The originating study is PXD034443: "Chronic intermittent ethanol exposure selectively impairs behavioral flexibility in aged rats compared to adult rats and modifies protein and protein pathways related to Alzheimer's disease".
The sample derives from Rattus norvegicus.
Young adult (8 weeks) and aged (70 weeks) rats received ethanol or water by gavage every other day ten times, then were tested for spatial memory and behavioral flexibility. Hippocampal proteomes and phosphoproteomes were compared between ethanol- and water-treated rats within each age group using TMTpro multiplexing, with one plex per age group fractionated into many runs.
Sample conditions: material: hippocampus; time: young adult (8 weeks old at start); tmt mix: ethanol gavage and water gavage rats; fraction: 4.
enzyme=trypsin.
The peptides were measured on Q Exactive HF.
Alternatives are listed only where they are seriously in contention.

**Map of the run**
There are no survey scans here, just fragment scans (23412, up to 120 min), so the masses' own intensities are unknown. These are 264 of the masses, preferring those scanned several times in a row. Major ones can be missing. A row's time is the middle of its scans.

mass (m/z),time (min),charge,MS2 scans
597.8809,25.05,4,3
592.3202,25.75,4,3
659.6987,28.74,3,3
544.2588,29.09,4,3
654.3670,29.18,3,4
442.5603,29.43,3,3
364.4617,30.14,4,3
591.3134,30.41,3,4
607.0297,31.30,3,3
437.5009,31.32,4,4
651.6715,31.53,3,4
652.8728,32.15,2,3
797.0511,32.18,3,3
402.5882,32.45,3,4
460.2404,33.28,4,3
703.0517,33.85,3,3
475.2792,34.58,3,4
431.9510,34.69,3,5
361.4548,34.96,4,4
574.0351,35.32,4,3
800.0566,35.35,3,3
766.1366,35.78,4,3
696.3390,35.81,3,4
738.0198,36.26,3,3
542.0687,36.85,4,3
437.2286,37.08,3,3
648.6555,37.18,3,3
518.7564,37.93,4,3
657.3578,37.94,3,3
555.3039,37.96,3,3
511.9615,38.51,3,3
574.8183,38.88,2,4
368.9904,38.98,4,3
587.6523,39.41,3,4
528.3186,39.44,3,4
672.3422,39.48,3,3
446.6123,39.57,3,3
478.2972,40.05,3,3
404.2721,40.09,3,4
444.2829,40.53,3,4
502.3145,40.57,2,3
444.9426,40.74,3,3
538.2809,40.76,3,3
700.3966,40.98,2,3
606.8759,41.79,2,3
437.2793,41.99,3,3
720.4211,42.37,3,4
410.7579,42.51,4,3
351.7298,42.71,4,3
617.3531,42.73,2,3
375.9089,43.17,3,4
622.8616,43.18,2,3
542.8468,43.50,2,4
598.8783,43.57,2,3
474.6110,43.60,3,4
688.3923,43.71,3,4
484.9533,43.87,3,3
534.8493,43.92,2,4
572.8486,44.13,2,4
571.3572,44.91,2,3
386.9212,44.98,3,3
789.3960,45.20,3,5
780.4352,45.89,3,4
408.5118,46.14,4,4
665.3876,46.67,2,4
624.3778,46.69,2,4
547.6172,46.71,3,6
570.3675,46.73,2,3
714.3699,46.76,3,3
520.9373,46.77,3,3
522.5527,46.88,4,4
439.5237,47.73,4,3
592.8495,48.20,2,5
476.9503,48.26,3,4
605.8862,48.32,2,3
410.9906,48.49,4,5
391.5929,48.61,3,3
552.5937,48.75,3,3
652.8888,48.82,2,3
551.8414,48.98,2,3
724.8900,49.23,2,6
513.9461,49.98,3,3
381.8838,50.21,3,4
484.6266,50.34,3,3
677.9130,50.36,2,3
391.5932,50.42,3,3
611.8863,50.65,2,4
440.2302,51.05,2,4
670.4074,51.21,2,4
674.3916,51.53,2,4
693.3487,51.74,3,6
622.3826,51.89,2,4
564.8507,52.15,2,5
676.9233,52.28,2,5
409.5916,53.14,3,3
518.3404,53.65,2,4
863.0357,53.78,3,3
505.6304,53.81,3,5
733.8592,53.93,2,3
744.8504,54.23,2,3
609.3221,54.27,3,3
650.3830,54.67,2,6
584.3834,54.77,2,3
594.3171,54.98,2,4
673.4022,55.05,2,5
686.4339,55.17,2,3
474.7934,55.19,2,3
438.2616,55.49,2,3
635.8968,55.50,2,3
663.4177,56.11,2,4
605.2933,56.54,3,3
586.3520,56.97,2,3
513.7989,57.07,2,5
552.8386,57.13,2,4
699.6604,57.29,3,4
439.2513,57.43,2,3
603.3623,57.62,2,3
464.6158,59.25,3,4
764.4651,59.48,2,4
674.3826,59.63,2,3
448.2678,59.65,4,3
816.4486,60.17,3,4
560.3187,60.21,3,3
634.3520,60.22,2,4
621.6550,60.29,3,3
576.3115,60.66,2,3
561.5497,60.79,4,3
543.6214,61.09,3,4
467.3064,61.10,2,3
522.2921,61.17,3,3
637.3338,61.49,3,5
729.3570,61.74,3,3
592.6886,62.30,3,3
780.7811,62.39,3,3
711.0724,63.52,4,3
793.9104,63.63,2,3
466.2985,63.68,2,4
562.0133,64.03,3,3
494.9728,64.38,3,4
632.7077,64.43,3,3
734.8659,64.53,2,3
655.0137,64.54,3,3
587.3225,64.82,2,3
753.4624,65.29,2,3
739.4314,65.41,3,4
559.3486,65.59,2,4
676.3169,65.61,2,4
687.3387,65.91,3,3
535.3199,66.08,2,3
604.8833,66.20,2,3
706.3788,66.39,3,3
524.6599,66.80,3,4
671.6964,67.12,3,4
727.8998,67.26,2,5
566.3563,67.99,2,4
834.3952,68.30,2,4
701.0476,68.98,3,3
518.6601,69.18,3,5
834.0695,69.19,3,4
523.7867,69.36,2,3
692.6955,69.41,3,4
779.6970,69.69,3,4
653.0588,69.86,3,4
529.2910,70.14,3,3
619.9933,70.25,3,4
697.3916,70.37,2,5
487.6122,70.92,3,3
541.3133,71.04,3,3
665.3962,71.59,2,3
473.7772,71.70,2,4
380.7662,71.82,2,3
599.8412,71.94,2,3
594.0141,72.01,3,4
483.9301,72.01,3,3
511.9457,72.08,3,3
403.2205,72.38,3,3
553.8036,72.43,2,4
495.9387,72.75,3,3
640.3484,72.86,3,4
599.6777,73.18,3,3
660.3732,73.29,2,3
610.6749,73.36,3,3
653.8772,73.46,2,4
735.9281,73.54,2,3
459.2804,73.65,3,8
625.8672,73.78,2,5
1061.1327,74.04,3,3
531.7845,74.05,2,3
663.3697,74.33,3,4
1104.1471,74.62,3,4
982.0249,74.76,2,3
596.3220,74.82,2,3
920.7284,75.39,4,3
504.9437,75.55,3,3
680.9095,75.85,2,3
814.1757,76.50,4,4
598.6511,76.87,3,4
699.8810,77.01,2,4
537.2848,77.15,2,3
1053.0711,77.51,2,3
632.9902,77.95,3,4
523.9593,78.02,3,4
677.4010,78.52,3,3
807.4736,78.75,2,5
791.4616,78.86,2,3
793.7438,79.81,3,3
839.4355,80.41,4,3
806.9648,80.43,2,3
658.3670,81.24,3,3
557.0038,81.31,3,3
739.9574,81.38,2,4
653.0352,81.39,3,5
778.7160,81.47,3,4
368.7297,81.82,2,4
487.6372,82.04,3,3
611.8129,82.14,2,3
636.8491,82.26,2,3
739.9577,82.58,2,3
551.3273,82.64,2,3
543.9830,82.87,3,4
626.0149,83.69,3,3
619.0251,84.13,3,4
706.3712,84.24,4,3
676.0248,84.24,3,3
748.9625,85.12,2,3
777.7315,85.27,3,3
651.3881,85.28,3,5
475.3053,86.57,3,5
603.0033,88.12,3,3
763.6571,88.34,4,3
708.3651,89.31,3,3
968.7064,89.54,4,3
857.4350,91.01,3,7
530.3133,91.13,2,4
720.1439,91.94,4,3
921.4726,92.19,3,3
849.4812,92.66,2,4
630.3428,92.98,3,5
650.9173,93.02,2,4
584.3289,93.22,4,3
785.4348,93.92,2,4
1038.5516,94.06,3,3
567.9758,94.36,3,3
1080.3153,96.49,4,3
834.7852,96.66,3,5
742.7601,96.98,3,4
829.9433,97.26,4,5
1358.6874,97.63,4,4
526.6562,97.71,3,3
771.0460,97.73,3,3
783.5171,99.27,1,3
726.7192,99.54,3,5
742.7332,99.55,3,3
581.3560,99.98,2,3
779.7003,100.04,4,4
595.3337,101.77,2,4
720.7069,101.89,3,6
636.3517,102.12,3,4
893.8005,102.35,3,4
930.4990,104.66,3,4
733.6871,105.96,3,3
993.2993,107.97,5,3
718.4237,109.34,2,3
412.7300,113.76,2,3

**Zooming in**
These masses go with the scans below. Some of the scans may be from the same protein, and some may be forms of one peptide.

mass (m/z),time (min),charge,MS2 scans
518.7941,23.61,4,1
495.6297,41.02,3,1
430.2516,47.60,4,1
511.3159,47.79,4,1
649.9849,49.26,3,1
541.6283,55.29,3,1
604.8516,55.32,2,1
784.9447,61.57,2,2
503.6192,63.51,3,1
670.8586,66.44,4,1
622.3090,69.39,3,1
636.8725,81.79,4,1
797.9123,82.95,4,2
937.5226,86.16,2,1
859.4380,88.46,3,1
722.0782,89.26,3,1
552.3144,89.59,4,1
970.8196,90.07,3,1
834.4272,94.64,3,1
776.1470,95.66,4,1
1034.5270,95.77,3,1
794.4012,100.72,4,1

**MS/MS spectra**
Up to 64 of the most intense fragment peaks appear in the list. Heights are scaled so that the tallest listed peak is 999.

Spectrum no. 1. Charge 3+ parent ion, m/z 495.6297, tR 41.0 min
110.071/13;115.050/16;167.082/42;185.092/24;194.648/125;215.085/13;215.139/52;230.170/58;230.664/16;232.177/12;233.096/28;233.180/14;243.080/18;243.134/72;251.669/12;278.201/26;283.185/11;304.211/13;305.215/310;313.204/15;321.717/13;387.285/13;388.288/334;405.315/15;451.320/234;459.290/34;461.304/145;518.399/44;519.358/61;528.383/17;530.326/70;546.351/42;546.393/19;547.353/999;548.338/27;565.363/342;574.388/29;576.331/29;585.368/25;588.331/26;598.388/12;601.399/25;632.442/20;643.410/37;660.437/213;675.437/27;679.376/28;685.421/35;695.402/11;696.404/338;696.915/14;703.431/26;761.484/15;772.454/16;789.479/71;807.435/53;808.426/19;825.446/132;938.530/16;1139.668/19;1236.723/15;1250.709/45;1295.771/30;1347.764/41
Proposed peptides:
1. NK[+304.2071]LEMNK[+304.2071] 99%
Protein: Gamma-aminobutyric acid receptor subunit beta-1 (Gabrb1, P15431)
Fragment assignments: b2 547.353 | y2 565.363 | y3 696.404 | intact tag 305.215 | y1 451.320 | b3 660.437 | y4 825.446 | int. LE 243.134 | b4 789.479 | b2-NH3 530.326 | a2 519.358 | y4-H2O 807.435 | int. LE-CO 215.139 | int. K[+304.2071]L-CO 518.399 | b3-NH3 643.410 | y3-NH3 679.376 | y2-NH3 548.338 | int. K[+304.2071]LE 675.437 | a3 632.442 | int. K[+304.2071]L 546.393 | y4-NH3 808.426 | y5 938.530 | b4-NH3 772.454 | a4 761.484 | b3-H2O^2 321.717 | y2^2 283.185

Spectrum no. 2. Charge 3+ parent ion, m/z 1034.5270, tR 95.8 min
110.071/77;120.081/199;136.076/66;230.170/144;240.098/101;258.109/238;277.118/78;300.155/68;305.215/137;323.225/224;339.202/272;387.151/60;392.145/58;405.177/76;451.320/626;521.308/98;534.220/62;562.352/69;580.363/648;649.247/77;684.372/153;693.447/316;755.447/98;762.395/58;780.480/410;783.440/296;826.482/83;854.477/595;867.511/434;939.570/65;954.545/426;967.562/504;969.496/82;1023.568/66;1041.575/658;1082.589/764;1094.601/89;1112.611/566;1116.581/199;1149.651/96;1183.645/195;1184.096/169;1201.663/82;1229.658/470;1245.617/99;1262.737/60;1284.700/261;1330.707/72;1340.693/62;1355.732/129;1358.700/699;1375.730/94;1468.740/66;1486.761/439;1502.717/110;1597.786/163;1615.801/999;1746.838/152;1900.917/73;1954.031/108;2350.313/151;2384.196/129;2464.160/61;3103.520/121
Proposed peptides:
1. [+304.2071]-LCYVALDFEQEMATAASSSSLEK[+304.2071] 99%
Protein: Actin, cytoplasmic 1 (Actb, P60711) (or a close relative)
Fragment assignments: b11 1615.801 | b7 1082.589 | b9 1358.700 | y7 1041.575 | y2 580.363 | y1 451.320 | b5 854.477 | y8 1112.611 | b6 967.562 | b8 1229.658 | b10 1486.761 | y5 867.511 | y6 954.545 | y4 780.480 | y3 693.447 | b4 783.440 | y10 1284.700 | int. EQ 258.109 | F immonium 120.081 | y9 1183.645 | b11-H2O 1597.786 | b3 684.372 | b12 1746.838 | intact tag 305.215 | y11 1355.732 | int. EQ-H2O 240.098 | a4 755.447 | b2 521.308 | y8-H2O 1094.601 | a5 826.482 | a8 1201.663 | int. FE 277.118 | int. FEQ 405.177 | b14-H2O 1900.917 | a9 1330.707 | y2-H2O 562.352 | int. ALD 300.155 | b10-H2O 1468.740 | y7-H2O 1023.568 | Y immonium 136.076 | a6 939.570 | b9-H2O 1340.693 | int. FEQE 534.220 | int. EQE 387.151 | int. DFE 392.145

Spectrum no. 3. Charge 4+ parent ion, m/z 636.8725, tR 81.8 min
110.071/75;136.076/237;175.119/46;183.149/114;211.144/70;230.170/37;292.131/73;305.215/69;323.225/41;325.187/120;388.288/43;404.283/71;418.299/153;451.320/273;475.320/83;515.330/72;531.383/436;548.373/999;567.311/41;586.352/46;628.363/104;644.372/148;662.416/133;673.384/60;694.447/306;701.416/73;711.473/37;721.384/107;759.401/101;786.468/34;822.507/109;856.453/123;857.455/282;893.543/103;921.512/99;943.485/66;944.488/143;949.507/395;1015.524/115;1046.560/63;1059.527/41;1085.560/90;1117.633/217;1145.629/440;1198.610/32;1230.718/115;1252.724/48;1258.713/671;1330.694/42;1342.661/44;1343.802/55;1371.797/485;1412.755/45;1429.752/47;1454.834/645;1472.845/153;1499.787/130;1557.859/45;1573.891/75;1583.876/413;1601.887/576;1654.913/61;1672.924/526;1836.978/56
Proposed peptides:
1. [+304.2071]-VAPEE[-18.0106]HPVLLTEAPLNPK[+304.2071] 85%
Protein: Actin, cytoplasmic 1 (Actb, P60711) (or a close relative)
Fragment assignments: y2 548.373 | b9 1258.713 | b11-H2O 1454.834 | b12 1601.887 | b13 1672.924 | b10 1371.797 | b8 1145.629 | b12-H2O 1583.876 | b6 949.507 | y1 451.320 | a8 1117.633 | b11 1472.845 | y3 662.416 | int. PLN 325.187 | a9 1230.718 | int. PL-CO 183.149 | a6 921.512 | b2 475.320 | H immonium 110.071 | a12 1573.891 | b4 701.416 | b1 404.283 | int. PL 211.144 | intact tag 305.215 | b7 1046.560 | b13-H2O 1654.913 | a10 1343.802

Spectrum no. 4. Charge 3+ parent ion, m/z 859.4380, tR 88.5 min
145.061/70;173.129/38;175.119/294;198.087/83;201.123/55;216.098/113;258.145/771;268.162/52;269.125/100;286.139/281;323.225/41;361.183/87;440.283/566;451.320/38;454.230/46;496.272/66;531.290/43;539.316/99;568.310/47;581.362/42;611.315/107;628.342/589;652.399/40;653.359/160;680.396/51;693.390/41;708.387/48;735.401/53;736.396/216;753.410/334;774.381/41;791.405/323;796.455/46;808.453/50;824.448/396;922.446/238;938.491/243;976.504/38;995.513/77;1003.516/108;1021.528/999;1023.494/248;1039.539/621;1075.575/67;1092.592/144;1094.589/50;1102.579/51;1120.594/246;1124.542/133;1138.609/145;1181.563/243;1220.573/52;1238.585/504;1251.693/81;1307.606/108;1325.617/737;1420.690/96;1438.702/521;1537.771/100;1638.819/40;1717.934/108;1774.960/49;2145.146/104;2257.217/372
Proposed peptides:
1. [+304.2071]-D[+57.0215]LYANTVLSGGTTMYPGIADR 70%
Protein: Actin, cytoplasmic 1 (Actb, P60711) (or a close relative), if the peptide is right
Fragment assignments: b6-H2O 1021.528 | int. LSG 258.145 | y13 1325.617 | b6 1039.539 | y6 628.342 | y14 1438.702 | y12 1238.585 | b4 824.448 | b3 753.410 | y7 791.405 | y1 175.119 | y9 1023.494 | b7-H2O 1120.594 | y11 1181.563 | b5 938.491 | y8 922.446 | b7 1138.609 | y10 1124.542 | int. NT 216.098 | y13-H2O 1307.606 | y6-NH3 611.315 | y15 1537.771 | y14-H2O 1420.690 | y3 361.183 | int. NT-H2O 198.087 | b8 1251.693 | int. SG 145.061 | int. TV 201.123 | b3-H2O 735.401 | y12-H2O 1220.573 | a4 796.455 | int. PGIAD 454.230 | y5 531.290 | y7-NH3 774.381 | y16 1638.819 | int. TV-CO 173.129

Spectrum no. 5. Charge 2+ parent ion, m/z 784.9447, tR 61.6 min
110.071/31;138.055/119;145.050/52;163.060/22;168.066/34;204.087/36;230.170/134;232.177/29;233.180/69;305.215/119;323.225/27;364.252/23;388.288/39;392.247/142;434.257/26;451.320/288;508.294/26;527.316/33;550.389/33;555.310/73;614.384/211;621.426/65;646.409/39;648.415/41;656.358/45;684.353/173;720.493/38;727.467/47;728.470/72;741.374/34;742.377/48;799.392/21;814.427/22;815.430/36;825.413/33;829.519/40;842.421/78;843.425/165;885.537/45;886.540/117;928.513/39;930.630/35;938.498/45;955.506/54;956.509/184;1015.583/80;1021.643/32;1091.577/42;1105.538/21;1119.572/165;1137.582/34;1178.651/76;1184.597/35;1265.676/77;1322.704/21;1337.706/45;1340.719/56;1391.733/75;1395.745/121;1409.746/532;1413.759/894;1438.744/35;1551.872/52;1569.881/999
Proposed peptides:
1. [+304.2071]-SYEGTLYK[+304.2071] 99%
Protein: SET binding factor 1 (Sbf1, M0RAP5)
Fragment assignments: y1 451.320 | y2 614.384 | b3 684.353 | b1 392.247 | intact tag 305.215 | b5 842.421 | b2 555.310 | b6 955.506 | y3 727.467 | y5 885.537 | a3 656.358 | b4 741.374 | a2 527.316 | a1 364.252 | a5 814.427

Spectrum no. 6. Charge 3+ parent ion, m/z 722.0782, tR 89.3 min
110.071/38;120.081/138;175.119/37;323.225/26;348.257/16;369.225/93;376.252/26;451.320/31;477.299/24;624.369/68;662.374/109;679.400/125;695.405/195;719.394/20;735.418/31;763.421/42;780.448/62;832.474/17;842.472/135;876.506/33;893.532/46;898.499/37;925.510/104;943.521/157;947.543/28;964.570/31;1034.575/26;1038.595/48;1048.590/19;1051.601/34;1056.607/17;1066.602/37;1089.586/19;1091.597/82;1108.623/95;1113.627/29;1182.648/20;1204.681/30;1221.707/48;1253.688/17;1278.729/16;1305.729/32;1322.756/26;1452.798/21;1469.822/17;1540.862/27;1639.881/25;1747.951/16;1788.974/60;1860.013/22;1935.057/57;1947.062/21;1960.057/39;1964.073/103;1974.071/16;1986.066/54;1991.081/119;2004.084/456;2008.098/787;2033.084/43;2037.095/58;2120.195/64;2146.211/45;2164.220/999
Proposed peptides:
1. [+304.2071]-ATFAFTLGSALTPGRPPR 99%
Protein: SET binding factor 1 (Sbf1, M0RAP5)
Fragment assignments: prec 2164.220 | b4 695.405 | b6 943.521 | F immonium 120.081 | b5 842.472 | y6 679.400 | y6-NH3 662.374 | b6-H2O 925.510 | y11 1108.623 | y3 369.225 | y11-NH3 1091.597 | b3 624.369 | y7 780.448 | y17 1788.974 | y12 1221.707 | b7-H2O 1038.595 | y8 893.532 | y7-NH3 763.421 | b15^2 898.499 | y1 175.119 | y10 1051.601 | y8-NH3 876.506 | y13-NH3 1305.729 | y9 964.570 | y14^2 735.418 | y12-NH3 1204.681 | b8 1113.627 | y9-NH3 947.543 | y15 1540.862 | b1 376.252 | y13 1322.756 | y10-NH3 1034.575 | b2 477.299 | y14-NH3 1452.798 | b9-H2O 1182.648 | b7 1056.607 | y14 1469.822 | b10-H2O 1253.688 | a1 348.257

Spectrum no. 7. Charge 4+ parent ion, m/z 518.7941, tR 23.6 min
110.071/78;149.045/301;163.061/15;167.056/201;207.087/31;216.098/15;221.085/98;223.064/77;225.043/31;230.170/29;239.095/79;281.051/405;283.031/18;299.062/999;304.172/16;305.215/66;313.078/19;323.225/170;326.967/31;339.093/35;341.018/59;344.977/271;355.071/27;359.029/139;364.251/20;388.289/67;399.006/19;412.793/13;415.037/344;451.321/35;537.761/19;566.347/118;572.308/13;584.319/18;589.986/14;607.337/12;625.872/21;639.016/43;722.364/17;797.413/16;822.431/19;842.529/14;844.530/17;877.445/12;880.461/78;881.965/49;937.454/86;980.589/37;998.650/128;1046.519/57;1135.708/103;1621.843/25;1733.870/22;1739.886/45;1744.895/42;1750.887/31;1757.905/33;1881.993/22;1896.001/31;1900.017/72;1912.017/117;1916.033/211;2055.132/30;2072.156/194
Proposed peptides:
1. [+304.2071]-TNSTNN[+0.9840]HK[+304.2071]DK[+304.2071] 85%
Protein: Neuroplastin (Nptn, P97546)
Fragment assignments: prec 2072.156 | y3 998.650 | y2 566.347 | y4 1135.708 | b6 937.454 | H immonium 110.071 | intact tag 305.215 | y1 451.321 | b9 1621.843 | y5^2 625.872 | b7^2 537.761 | b5 822.431 | b3 607.337

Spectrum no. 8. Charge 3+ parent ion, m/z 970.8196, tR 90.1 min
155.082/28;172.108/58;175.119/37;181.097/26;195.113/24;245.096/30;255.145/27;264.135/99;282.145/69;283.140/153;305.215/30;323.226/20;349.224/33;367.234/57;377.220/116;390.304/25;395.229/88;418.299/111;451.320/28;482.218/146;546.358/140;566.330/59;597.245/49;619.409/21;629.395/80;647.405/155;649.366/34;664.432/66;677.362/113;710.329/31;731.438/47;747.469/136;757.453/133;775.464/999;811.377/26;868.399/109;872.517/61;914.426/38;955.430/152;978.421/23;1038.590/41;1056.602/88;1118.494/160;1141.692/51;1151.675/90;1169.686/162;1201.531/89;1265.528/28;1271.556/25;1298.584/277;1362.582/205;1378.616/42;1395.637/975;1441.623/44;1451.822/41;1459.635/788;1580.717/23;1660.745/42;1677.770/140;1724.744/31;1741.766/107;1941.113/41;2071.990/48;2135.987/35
Proposed peptides:
1. [+304.2071]-LQTQPPSLPGQPPM[+15.9949]YSGTIDC[+57.0215]FR 99%
Protein: Mitochondrial carnitine/acylcarnitine carrier protein (Slc25a20, P97521)
Fragment assignments: b4 775.464 | y12-CH4SO 1395.637 | y12 1459.635 | y11-CH4SO 1298.584 | y11 1362.582 | b8 1169.686 | y9 1118.494 | b3 647.405 | int. PGQ 283.140 | y8 955.430 | y3 482.218 | b2 546.358 | y15-CH4SO 1677.770 | a4 747.469 | b4-H2O 757.453 | b1 418.299 | y7 868.399 | y15 1741.766 | int. PPS-H2O 264.135 | b8-H2O 1151.675 | y10-CH4SO 1201.531 | b7 1056.602 | int. PPSL 395.229 | b3-H2O 629.395 | int. PPS 282.145 | b5 872.517 | a8 1141.692 | y4 597.245 | y19-CH4SO 2071.990 | y12-H2O 1441.623 | b7-H2O 1038.590 | b11 1451.822 | y1 175.119 | y19 2135.987 | y15-NH3 1724.744 | y5 710.329 | intact tag 305.215 | int. PM[+15.9949] 245.096 | int. PG 155.082 | y10 1265.528 | y6 811.377 | a1 390.304 | int. PP 195.113 | y14-CH4SO 1580.717 | a3 619.409

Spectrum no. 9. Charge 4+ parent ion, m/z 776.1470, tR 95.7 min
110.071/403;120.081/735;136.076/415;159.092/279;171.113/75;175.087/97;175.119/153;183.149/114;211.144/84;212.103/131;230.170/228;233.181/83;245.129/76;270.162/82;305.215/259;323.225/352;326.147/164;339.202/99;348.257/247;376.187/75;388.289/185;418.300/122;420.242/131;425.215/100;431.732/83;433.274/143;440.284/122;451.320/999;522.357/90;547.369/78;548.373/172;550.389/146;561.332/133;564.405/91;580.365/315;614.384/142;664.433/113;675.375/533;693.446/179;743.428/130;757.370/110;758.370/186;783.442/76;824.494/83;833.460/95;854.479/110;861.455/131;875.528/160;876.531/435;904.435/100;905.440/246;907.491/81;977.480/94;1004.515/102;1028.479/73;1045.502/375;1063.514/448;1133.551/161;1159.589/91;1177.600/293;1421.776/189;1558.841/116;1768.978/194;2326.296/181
The same neutral mass as scan 2, in a different charge state and at about the same time. The peaks in common include scan 2's b4, b5, y1, y2 and y3.
Proposed peptides:
1. [+304.2071]-LCYVALDFEQEMATAASSSSLEK[+304.2071] 90%
Protein: Actin, cytoplasmic 1 (Actb, P60711) (or a close relative)
Fragment assignments: y1 451.320 | F immonium 120.081 | Y immonium 136.076 | y2 580.365 | intact tag 305.215 | y3 693.446 | b1 418.300 | b5 854.479 | b4 783.442 | int. LDF 376.187

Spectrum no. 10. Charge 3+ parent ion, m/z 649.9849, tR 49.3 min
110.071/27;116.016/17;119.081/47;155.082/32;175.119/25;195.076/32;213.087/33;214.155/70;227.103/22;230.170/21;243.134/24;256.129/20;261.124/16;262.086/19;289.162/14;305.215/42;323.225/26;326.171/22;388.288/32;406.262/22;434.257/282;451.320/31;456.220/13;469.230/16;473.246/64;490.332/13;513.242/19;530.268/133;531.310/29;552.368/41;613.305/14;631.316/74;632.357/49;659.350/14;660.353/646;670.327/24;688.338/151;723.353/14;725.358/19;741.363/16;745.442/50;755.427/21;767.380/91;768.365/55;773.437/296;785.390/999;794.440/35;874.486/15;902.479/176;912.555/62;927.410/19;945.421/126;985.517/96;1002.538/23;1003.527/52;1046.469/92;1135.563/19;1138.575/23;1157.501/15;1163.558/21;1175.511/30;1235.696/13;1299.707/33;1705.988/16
Proposed peptides:
1. [+304.2071]-EPEIETC[+57.0215]PGTGPSGGR 99%
Protein: Consortin, connexin sorting protein (Cnst, A0A8I5ZKG8)
Fragment assignments: y9 785.390 | b3 660.353 | b4 773.437 | b1 434.257 | b5 902.479 | y8 688.338 | y6 530.268 | y10 945.421 | b6-H2O 985.517 | y11 1046.469 | y9-H2O 767.380 | y7 631.316 | y5 473.246 | y9-NH3 768.365 | b6 1003.527 | a4 745.442 | a3 632.357 | intact tag 305.215 | int. PG 155.082 | y12 1175.511 | b2 531.310 | y1 175.119 | int. EI 243.134 | y8-H2O 670.327 | int. PE 227.103 | a1 406.262 | b4-H2O 755.427 | b7 1163.558 | int. PGT 256.129 | y10-H2O 927.410 | int. TC[+57.0215] 262.086 | y6-NH3 513.242 | a7 1135.563 | int. PEIE 469.230 | y12-H2O 1157.501 | a5 874.486 | y3 289.162 | y7-H2O 613.305 | y5-NH3 456.220

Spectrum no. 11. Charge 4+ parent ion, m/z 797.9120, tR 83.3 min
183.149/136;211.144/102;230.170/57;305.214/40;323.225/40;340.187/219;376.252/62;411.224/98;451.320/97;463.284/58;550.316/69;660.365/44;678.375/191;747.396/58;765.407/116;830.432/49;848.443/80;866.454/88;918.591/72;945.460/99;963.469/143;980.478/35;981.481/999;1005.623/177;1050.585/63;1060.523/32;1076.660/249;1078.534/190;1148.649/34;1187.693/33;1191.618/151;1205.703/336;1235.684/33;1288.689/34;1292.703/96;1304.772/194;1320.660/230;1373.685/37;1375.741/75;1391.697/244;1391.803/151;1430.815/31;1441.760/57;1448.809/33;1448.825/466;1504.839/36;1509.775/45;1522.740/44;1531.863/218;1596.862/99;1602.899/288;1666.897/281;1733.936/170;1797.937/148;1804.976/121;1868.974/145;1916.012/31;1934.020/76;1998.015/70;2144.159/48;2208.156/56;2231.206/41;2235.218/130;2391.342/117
Proposed peptides: no peptide assigned

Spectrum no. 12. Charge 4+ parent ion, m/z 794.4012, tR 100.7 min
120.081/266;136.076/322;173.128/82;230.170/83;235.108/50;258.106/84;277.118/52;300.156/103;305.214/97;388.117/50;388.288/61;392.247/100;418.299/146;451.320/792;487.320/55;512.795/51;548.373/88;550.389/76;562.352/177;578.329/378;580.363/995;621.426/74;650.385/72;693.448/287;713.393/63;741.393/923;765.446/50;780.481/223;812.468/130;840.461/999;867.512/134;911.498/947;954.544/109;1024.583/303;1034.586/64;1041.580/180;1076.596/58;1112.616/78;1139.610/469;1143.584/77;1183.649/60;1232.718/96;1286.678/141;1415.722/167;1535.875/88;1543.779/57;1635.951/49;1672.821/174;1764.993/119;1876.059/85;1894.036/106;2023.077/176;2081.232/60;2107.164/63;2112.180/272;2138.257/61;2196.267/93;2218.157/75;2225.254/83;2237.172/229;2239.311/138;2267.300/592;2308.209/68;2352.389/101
Compared with scan 2, this peptide measures about 73.02 Da heavier. The peaks in common include scan 2's y2, y3, y4, y5, y6, y7, y8 and y9.
Proposed peptides:
1. [+304.2071]-LC[+57.0215]YVALDFEQEM[+15.9949]ATAASSSSLEK[+304.2071] 99%
Protein: Actin, cytoplasmic 1 (Actb, P60711) (or a close relative)
Fragment assignments: b4 840.461 | y2 580.363 | b5 911.498 | b3 741.393 | y1 451.320 | b7 1139.610 | b2 578.329 | Y immonium 136.076 | b6 1024.583 | y3 693.448 | F immonium 120.081 | y4 780.481 | y7 1041.580 | y2-H2O 562.352 | b11 1672.821 | b9 1415.722 | b1 418.299 | b8 1286.678 | y5 867.512 | a4 812.468 | y6 954.544 | int. ALD 300.156 | intact tag 305.214 | int. EQ 258.106 | y8 1112.616 | a3 713.393 | y9 1183.649 | b10 1543.779 | int. FE 277.118

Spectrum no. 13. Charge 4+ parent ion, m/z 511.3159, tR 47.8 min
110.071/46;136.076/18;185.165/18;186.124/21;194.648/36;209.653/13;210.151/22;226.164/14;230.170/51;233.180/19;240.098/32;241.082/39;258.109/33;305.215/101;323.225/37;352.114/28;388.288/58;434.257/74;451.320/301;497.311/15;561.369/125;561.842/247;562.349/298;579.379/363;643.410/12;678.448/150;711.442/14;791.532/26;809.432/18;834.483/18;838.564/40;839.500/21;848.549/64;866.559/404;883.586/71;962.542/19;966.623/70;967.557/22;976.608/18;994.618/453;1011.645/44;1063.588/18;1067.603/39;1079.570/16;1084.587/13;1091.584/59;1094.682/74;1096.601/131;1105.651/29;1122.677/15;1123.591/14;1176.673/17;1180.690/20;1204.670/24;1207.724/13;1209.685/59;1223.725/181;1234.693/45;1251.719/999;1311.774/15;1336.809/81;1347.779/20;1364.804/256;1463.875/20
Proposed peptides:
1. [+304.2071]-EK[+304.2071]QQELVQK[+304.2071] 99%
Protein: SET binding factor 1 (Sbf1, M0RAP5)
Fragment assignments: b5 1251.719 | b3 994.618 | b2 866.559 | y2 579.379 | y1 451.320 | y2-NH3 562.349 | b6 1364.804 | b4^2 561.842 | a5 1223.725 | y3 678.448 | y2-H2O 561.369 | intact tag 305.215 | a6 1336.809 | b1 434.257 | a4 1094.682 | a3 966.623 | b2-H2O 848.549 | b5-NH3 1234.693 | a2 838.564 | int. QE 258.109 | int. QE-H2O 240.098 | b4-NH3 1105.651 | y4 791.532 | b6-NH3 1347.779 | b7 1463.875 | b3-H2O 976.608 | b4 1122.677 | y1^2 226.164

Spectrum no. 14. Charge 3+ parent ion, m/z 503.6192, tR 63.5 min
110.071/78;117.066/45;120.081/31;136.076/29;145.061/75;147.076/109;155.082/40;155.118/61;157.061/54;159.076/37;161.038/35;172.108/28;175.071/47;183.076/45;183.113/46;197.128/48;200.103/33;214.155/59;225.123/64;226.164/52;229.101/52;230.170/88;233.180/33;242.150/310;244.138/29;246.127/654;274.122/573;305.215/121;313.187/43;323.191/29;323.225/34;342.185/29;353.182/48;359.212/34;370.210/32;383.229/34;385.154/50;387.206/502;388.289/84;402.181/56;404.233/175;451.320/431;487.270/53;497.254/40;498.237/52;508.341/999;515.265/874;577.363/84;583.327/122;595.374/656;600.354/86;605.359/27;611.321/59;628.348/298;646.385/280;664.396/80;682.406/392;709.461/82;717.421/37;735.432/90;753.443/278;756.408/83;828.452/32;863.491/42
Proposed peptides:
1. C[+57.0215]LLQIQASSGK[+304.2071] 99%
Protein: Mitochondrial carnitine/acylcarnitine carrier protein (Slc25a20, P97521)
Fragment assignments: y2 508.341 | b4 515.265 | y3 595.374 | a2 246.127 | b2 274.122 | b3 387.206 | y1 451.320 | y4 682.406 | int. LQ 242.150 | b5 628.348 | y5 753.443 | intact tag 305.215 | int. SS-CO 147.076 | y5-H2O 735.432 | a5 600.354 | y3-H2O 577.363 | b6 756.408 | y4-H2O 664.396 | int. SG 145.061 | b5-NH3 611.321 | int. LQ-CO 214.155 | int. SS-H2O 157.061 | a4 487.270 | b4-NH3 498.237 | y1^2 226.164 | int. SS 175.071 | int. SG-CO 117.066 | int. IQA 313.187 | y6-H2O 863.491 | b4-H2O 497.254 | int. AS 159.076 | a3 359.212 | int. QA 200.103 | int. QIQ 370.210 | int. QA-CO 172.108

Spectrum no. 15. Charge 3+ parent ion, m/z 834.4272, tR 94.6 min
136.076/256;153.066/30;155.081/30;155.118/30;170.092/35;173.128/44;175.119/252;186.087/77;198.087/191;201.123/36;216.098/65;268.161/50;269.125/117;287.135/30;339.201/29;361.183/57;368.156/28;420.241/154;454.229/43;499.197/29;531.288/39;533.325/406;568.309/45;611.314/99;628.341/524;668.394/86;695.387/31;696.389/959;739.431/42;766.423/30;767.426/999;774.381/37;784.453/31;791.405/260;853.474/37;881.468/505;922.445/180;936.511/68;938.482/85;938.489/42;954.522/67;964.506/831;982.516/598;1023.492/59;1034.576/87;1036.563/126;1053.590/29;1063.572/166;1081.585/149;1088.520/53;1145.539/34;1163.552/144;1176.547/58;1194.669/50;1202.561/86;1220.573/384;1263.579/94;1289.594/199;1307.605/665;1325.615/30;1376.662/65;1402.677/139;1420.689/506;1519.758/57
Proposed peptides:
1. [+304.2071]-DLYANTVLSGGT[-18.0106]TMYPGIADR 85%
Protein: Actin, cytoplasmic 1 (Actb, P60711) (or a close relative)
Fragment assignments: b4 767.426 | b3 696.389 | b6-H2O 964.506 | y13 1307.605 | b6 982.516 | y6 628.341 | y14 1420.689 | b5 881.468 | b2 533.325 | y12 1220.573 | y7 791.405 | Y immonium 136.076 | y1 175.119 | y13-H2O 1289.594 | int. GGT[-18.0106] 198.087 | y8 922.445 | b7-H2O 1063.572 | b1 420.241 | b7 1081.585 | y11 1163.552 | y14-H2O 1402.677 | int. ANT-H2O 269.125 | y6-NH3 611.314 | y12-H2O 1202.561 | a3 668.394 | int. AN 186.087 | a6 954.522 | int. NT 216.098 | y9 1023.492 | y15 1519.758 | y3 361.183 | y10-H2O 1088.520 | b8 1194.669 | int. TV-CO 173.128 | int. PGIAD 454.229 | a4 739.431 | y5 531.288 | a5 853.474 | y7-NH3 774.381 | int. TV 201.123 | y11-H2O 1145.539 | int. PG 155.081 | int. ANT 287.135 | a7 1053.590 | int. PGIA 339.201

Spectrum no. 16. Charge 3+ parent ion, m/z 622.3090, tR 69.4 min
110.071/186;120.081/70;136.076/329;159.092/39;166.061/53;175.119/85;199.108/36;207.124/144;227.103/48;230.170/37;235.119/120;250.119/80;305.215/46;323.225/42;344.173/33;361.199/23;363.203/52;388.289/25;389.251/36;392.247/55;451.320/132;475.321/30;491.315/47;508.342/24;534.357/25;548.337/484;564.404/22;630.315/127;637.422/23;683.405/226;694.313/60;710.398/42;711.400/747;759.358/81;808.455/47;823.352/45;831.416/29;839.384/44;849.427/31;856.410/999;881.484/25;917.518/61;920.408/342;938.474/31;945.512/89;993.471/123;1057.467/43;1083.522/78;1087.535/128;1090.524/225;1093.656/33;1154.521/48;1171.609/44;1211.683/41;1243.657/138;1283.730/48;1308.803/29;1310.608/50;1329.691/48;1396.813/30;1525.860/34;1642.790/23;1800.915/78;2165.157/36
Proposed peptides:
1. [+304.2071]-SVGYPHPEWM[+15.9949]WR 99%
Protein: Neuroplastin (Nptn, P97546)
Fragment assignments: y6-CH4SO 856.410 | b4 711.400 | b3 548.337 | y6 920.408 | Y immonium 136.076 | a4 683.405 | y8-CH4SO 1090.524 | H immonium 110.071 | int. PH-CO 207.124 | y4-CH4SO 630.315 | y7-CH4SO 993.471 | int. PH 235.119 | b6 945.512 | y1 175.119 | y5-CH4SO 759.358 | a6 917.518 | y4 694.313 | b1 392.247 | y10-CH4SO 1310.608 | y8 1154.521 | int. PE 227.103 | b2 491.315 | b5 808.455 | intact tag 305.215 | y5 823.352 | b8 1171.609 | y7 1057.467 | W immonium 159.092 | int. PE-CO 199.108 | y2-NH3 344.173 | y2 361.199

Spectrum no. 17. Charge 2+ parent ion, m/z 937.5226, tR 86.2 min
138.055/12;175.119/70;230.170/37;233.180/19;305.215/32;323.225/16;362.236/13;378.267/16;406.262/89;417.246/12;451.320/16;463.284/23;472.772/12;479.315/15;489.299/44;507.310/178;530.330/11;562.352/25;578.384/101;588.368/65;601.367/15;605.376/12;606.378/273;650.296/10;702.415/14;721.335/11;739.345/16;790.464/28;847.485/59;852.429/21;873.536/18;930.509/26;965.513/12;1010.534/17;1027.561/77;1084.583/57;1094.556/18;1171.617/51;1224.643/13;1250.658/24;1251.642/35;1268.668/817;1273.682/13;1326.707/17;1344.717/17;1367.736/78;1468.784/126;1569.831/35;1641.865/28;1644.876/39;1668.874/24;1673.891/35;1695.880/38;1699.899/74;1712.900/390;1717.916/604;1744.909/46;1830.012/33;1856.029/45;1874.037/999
Proposed peptides:
1. [+304.2071]-TTVPSGPPMTAILER 99%
Protein: SET binding factor 1 (Sbf1, M0RAP5)
Fragment assignments: prec 1874.037 | y12 1268.668 | b3 606.378 | b2 507.310 | y14 1468.784 | a3 578.384 | b1 406.262 | y13 1367.736 | y9 1027.561 | y1 175.119 | b3-H2O 588.368 | b6 847.485 | y10 1084.583 | y11 1171.617 | b2-H2O 489.299 | y12-NH3 1251.642 | intact tag 305.215 | b5 790.464 | y8 930.509 | y12-H2O 1250.658 | b11 1344.717 | b11-H2O 1326.707 | y9-NH3 1010.534 | a1 378.267 | y5 601.367 | a2 479.315 | y6 702.415 | b10 1273.682 | y3 417.246 | y4 530.330

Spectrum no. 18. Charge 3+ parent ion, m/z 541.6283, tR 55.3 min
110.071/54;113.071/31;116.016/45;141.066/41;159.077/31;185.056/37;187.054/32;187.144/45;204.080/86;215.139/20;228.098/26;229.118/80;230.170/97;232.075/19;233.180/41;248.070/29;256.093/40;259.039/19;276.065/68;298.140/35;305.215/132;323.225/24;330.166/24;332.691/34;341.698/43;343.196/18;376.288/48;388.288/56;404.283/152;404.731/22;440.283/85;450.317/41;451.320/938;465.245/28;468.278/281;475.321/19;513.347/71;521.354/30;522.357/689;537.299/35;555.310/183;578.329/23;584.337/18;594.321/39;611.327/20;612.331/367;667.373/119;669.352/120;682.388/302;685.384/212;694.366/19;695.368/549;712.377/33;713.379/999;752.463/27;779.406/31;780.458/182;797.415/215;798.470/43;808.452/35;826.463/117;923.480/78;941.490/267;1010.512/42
Proposed peptides:
1. [+304.2071]-YSGTLDC[+57.0215]AK[+304.2071] 99%
Protein: Mitochondrial carnitine/acylcarnitine carrier protein (Slc25a20, P97521)
Fragment assignments: b4 713.379 | y1 451.320 | y2 522.357 | b4-H2O 695.368 | b3 612.331 | y3 682.388 | b1 468.278 | b6 941.490 | y4 797.415 | a4 685.384 | b2 555.310 | intact tag 305.215 | b5 826.463 | int. C[+57.0215]A-CO 204.080 | a1 440.283 | int. LD 229.118 | b6-H2O 923.480 | int. DC[+57.0215] 276.065 | int. TL-CO 187.144 | y3^2 341.698 | a5 798.470 | int. GT-H2O 141.066 | b3-H2O 594.321 | b5-H2O 808.452 | b2-H2O 537.299 | y4-H2O 779.406 | int. GT 159.077 | int. DC[+57.0215]-CO 248.070 | int. TLD 330.166 | int. TL 215.139 | int. C[+57.0215]A 232.075 | a3 584.337

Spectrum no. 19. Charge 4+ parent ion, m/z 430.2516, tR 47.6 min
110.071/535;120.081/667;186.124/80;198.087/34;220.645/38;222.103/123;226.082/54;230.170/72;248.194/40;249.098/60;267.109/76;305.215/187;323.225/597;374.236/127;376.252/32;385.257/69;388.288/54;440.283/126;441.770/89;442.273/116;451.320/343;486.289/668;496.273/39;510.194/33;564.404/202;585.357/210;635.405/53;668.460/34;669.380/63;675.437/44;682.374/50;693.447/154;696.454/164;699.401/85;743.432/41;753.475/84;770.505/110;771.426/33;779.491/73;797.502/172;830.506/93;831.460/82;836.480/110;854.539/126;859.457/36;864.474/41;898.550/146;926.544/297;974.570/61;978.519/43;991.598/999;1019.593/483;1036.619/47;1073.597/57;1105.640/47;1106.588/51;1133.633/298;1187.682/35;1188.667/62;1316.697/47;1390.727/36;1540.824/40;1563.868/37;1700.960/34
Proposed peptides: unassigned

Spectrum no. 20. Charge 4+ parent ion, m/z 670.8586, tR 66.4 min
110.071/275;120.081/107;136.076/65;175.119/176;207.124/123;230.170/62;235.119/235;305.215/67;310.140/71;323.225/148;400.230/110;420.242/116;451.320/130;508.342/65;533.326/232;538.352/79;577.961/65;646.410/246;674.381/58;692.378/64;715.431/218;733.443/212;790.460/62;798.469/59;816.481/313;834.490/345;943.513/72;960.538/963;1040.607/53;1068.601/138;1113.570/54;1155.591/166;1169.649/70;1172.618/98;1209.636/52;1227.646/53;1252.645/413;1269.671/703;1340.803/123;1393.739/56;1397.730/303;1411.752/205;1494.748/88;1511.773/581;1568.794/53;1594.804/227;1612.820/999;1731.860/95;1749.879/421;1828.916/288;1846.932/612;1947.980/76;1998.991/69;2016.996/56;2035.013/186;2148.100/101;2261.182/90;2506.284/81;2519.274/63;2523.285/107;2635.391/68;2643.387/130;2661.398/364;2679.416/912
Proposed peptides:
1. [+304.2071]-DLLSTPHTNGAPPDSGFLRPQR 99%
Protein: SET binding factor 1 (Sbf1, M0RAP5)
Fragment assignments: y15 1612.820 | y8 960.538 | y11 1269.671 | y17 1846.932 | y14 1511.773 | y16 1749.879 | y11-NH3 1252.645 | b5 834.490 | y6 816.481 | y13 1397.730 | y17-H2O 1828.916 | H immonium 110.071 | b3 646.410 | int. PH 235.119 | b2 533.326 | y15-H2O 1594.804 | b4-H2O 715.431 | b4 733.443 | b11 1411.752 | y19 2035.013 | y1 175.119 | y10-NH3 1155.591 | b7 1068.601 | int. PH-CO 207.124 | b1 420.242 | y3 400.230 | F immonium 120.081 | y20 2148.100 | y10 1172.618 | y16-H2O 1731.860 | y21 2261.182 | y14-NH3 1494.748 | b21 2506.284 | y18 1947.980 | y8-NH3 943.513 | int. PPD 310.140 | b8 1169.649 | intact tag 305.215 | b11-H2O 1393.739 | y19-H2O 2016.996 | a7 1040.607

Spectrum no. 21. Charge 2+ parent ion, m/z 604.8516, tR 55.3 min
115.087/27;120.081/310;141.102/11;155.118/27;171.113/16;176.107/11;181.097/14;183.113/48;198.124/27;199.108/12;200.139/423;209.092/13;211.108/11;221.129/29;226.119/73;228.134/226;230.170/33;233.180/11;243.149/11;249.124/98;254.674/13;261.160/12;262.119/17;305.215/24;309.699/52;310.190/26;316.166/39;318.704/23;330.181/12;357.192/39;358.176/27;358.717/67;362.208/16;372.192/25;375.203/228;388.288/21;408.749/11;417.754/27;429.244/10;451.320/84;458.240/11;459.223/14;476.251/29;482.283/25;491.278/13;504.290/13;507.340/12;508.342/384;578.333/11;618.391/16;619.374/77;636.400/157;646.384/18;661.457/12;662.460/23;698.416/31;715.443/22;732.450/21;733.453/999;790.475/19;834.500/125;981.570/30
Proposed peptides:
1. NLFTPQGK[+304.2071] 99%
Protein: Mitochondrial carnitine/acylcarnitine carrier protein (Slc25a20, P97521)
Fragment assignments: y4 733.453 | a2 200.139 | y2 508.342 | F immonium 120.081 | b3 375.203 | b2 228.134 | y3 636.400 | y5 834.500 | int. FT 249.124 | y1 451.320 | y3-NH3 619.374 | int. PQ 226.119 | y4-NH3^2 358.717 | b3-H2O 357.192 | y6 981.570 | b4 476.251 | int. FT-CO 221.129 | b3-NH3 358.176 | y5^2 417.754 | int. PQ-CO 198.124 | y6-H2O^2 482.283 | intact tag 305.215 | y4-H2O 715.443 | int. LFT 362.208 | y3-H2O 618.391 | int. TP-CO 171.113 | int. TP-H2O 181.097 | b4-NH3 459.223 | int. LF 261.160 | int. TP 199.108 | b2-NH3 211.108 | b4-H2O 458.240 | y5-H2O^2 408.749

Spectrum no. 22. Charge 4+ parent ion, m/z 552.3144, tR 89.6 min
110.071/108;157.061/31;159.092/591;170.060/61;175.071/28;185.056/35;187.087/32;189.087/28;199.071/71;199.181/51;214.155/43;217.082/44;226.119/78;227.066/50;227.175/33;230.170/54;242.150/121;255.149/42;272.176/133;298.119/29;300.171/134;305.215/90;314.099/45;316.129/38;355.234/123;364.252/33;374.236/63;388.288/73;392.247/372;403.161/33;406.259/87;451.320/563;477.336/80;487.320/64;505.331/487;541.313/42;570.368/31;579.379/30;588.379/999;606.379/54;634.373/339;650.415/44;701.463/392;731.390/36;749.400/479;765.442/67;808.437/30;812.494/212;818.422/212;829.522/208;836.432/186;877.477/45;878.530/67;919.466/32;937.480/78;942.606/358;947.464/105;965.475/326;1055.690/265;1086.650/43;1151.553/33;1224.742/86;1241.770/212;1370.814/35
Proposed peptides:
1. [+304.2071]-SLEDSEWLIQIHK[+304.2071] 99%
Protein: SET binding factor 1 (Sbf1, M0RAP5)
Fragment assignments: y2 588.379 | W immonium 159.092 | y1 451.320 | b2 505.331 | b4 749.400 | y3 701.463 | b1 392.247 | y5 942.606 | b3 634.373 | b6 965.475 | y6 1055.690 | y7 1241.770 | b5-H2O 818.422 | y4-NH3 812.494 | y4 829.522 | b5 836.432 | int. WL 300.171 | int. WL-CO 272.176 | int. LIQ 355.234 | int. IQ 242.150 | H immonium 110.071 | b6-H2O 947.464 | intact tag 305.215 | y7-NH3 1224.742 | a2 477.336 | a6 937.480 | int. SE-H2O 199.071 | b2-H2O 487.320 | a3 606.379 | int. LI-CO 199.181 | int. SE 217.082 | int. IQ-CO 214.155 | int. WLIQ 541.313 | int. EW 316.129 | b4-H2O 731.390 | y8 1370.814 | a1 364.252 | int. SEW 403.161 | int. LI 227.175 | b7 1151.553 | y2-H2O 570.368 | a5 808.437 | int. EW-H2O 298.119 | int. SE-CO 189.087

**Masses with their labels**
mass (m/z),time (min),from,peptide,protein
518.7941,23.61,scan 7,[+304.2071]-TNSTNN[+0.9840]HK[+304.2071]DK[+304.2071],Nptn
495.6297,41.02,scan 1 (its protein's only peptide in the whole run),NK[+304.2071]LEMNK[+304.2071],Gabrb1 (rests on one peptide)
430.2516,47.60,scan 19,not assigned,-
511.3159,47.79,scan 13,[+304.2071]-EK[+304.2071]QQELVQK[+304.2071],Sbf1
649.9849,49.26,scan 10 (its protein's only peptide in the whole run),[+304.2071]-EPEIETC[+57.0215]PGTGPSGGR,Cnst (rests on one peptide)
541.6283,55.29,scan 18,[+304.2071]-YSGTLDC[+57.0215]AK[+304.2071],Slc25a20
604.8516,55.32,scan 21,NLFTPQGK[+304.2071],Slc25a20
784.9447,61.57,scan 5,[+304.2071]-SYEGTLYK[+304.2071],Sbf1
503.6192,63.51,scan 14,C[+57.0215]LLQIQASSGK[+304.2071],Slc25a20
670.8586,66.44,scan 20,[+304.2071]-DLLSTPHTNGAPPDSGFLRPQR,Sbf1
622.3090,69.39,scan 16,[+304.2071]-SVGYPHPEWM[+15.9949]WR,Nptn
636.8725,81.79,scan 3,[+304.2071]-VAPEE[-18.0106]HPVLLTEAPLNPK[+304.2071],Actb (or a close relative)
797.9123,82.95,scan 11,not assigned,-
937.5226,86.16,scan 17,[+304.2071]-TTVPSGPPMTAILER,Sbf1
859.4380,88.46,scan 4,[+304.2071]-D[+57.0215]LYANTVLSGGTTMYPGIADR (uncertain),"Actb (or a close relative), if the peptide is right"
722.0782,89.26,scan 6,[+304.2071]-ATFAFTLGSALTPGRPPR,Sbf1
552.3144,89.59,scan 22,[+304.2071]-SLEDSEWLIQIHK[+304.2071],Sbf1
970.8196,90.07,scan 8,[+304.2071]-LQTQPPSLPGQPPM[+15.9949]YSGTIDC[+57.0215]FR,Slc25a20
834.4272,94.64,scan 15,[+304.2071]-DLYANTVLSGGT[-18.0106]TMYPGIADR,Actb (or a close relative)
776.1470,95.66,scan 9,[+304.2071]-LCYVALDFEQEMATAASSSSLEK[+304.2071],Actb (or a close relative)
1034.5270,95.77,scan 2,[+304.2071]-LCYVALDFEQEMATAASSSSLEK[+304.2071],Actb (or a close relative)
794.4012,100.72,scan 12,[+304.2071]-LC[+57.0215]YVALDFEQEM[+15.9949]ATAASSSSLEK[+304.2071],Actb (or a close relative)

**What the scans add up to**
- Scans 2, 3, 9, 12 and 15: 3 peptides of Actin, cytoplasmic 1 (Actb, P60711). These scans cover residues 96-113, 216-238 and 292-312 of its 375 residues. Each could also come from a close relative. Scan 4 may belong here too.
- Scans 5, 6, 13, 17, 20 and 22: 6 peptides of SET binding factor 1 (Sbf1, M0RAP5). These scans cover residues 537-551, 740-748, 1022-1039, 1328-1349, 1413-1425 and 1789-1796 of its 1893 residues.
- Scans 7 and 16: 2 peptides of Neuroplastin (Nptn, P97546). These scans cover residues 260-271 and 376-385 of its 393 residues.
- Scans 8, 14, 18 and 21: 4 peptides of Mitochondrial carnitine/acylcarnitine carrier protein (Slc25a20, P97521). These scans cover residues 38-60, 136-146, 149-157 and 195-202 of its 301 residues.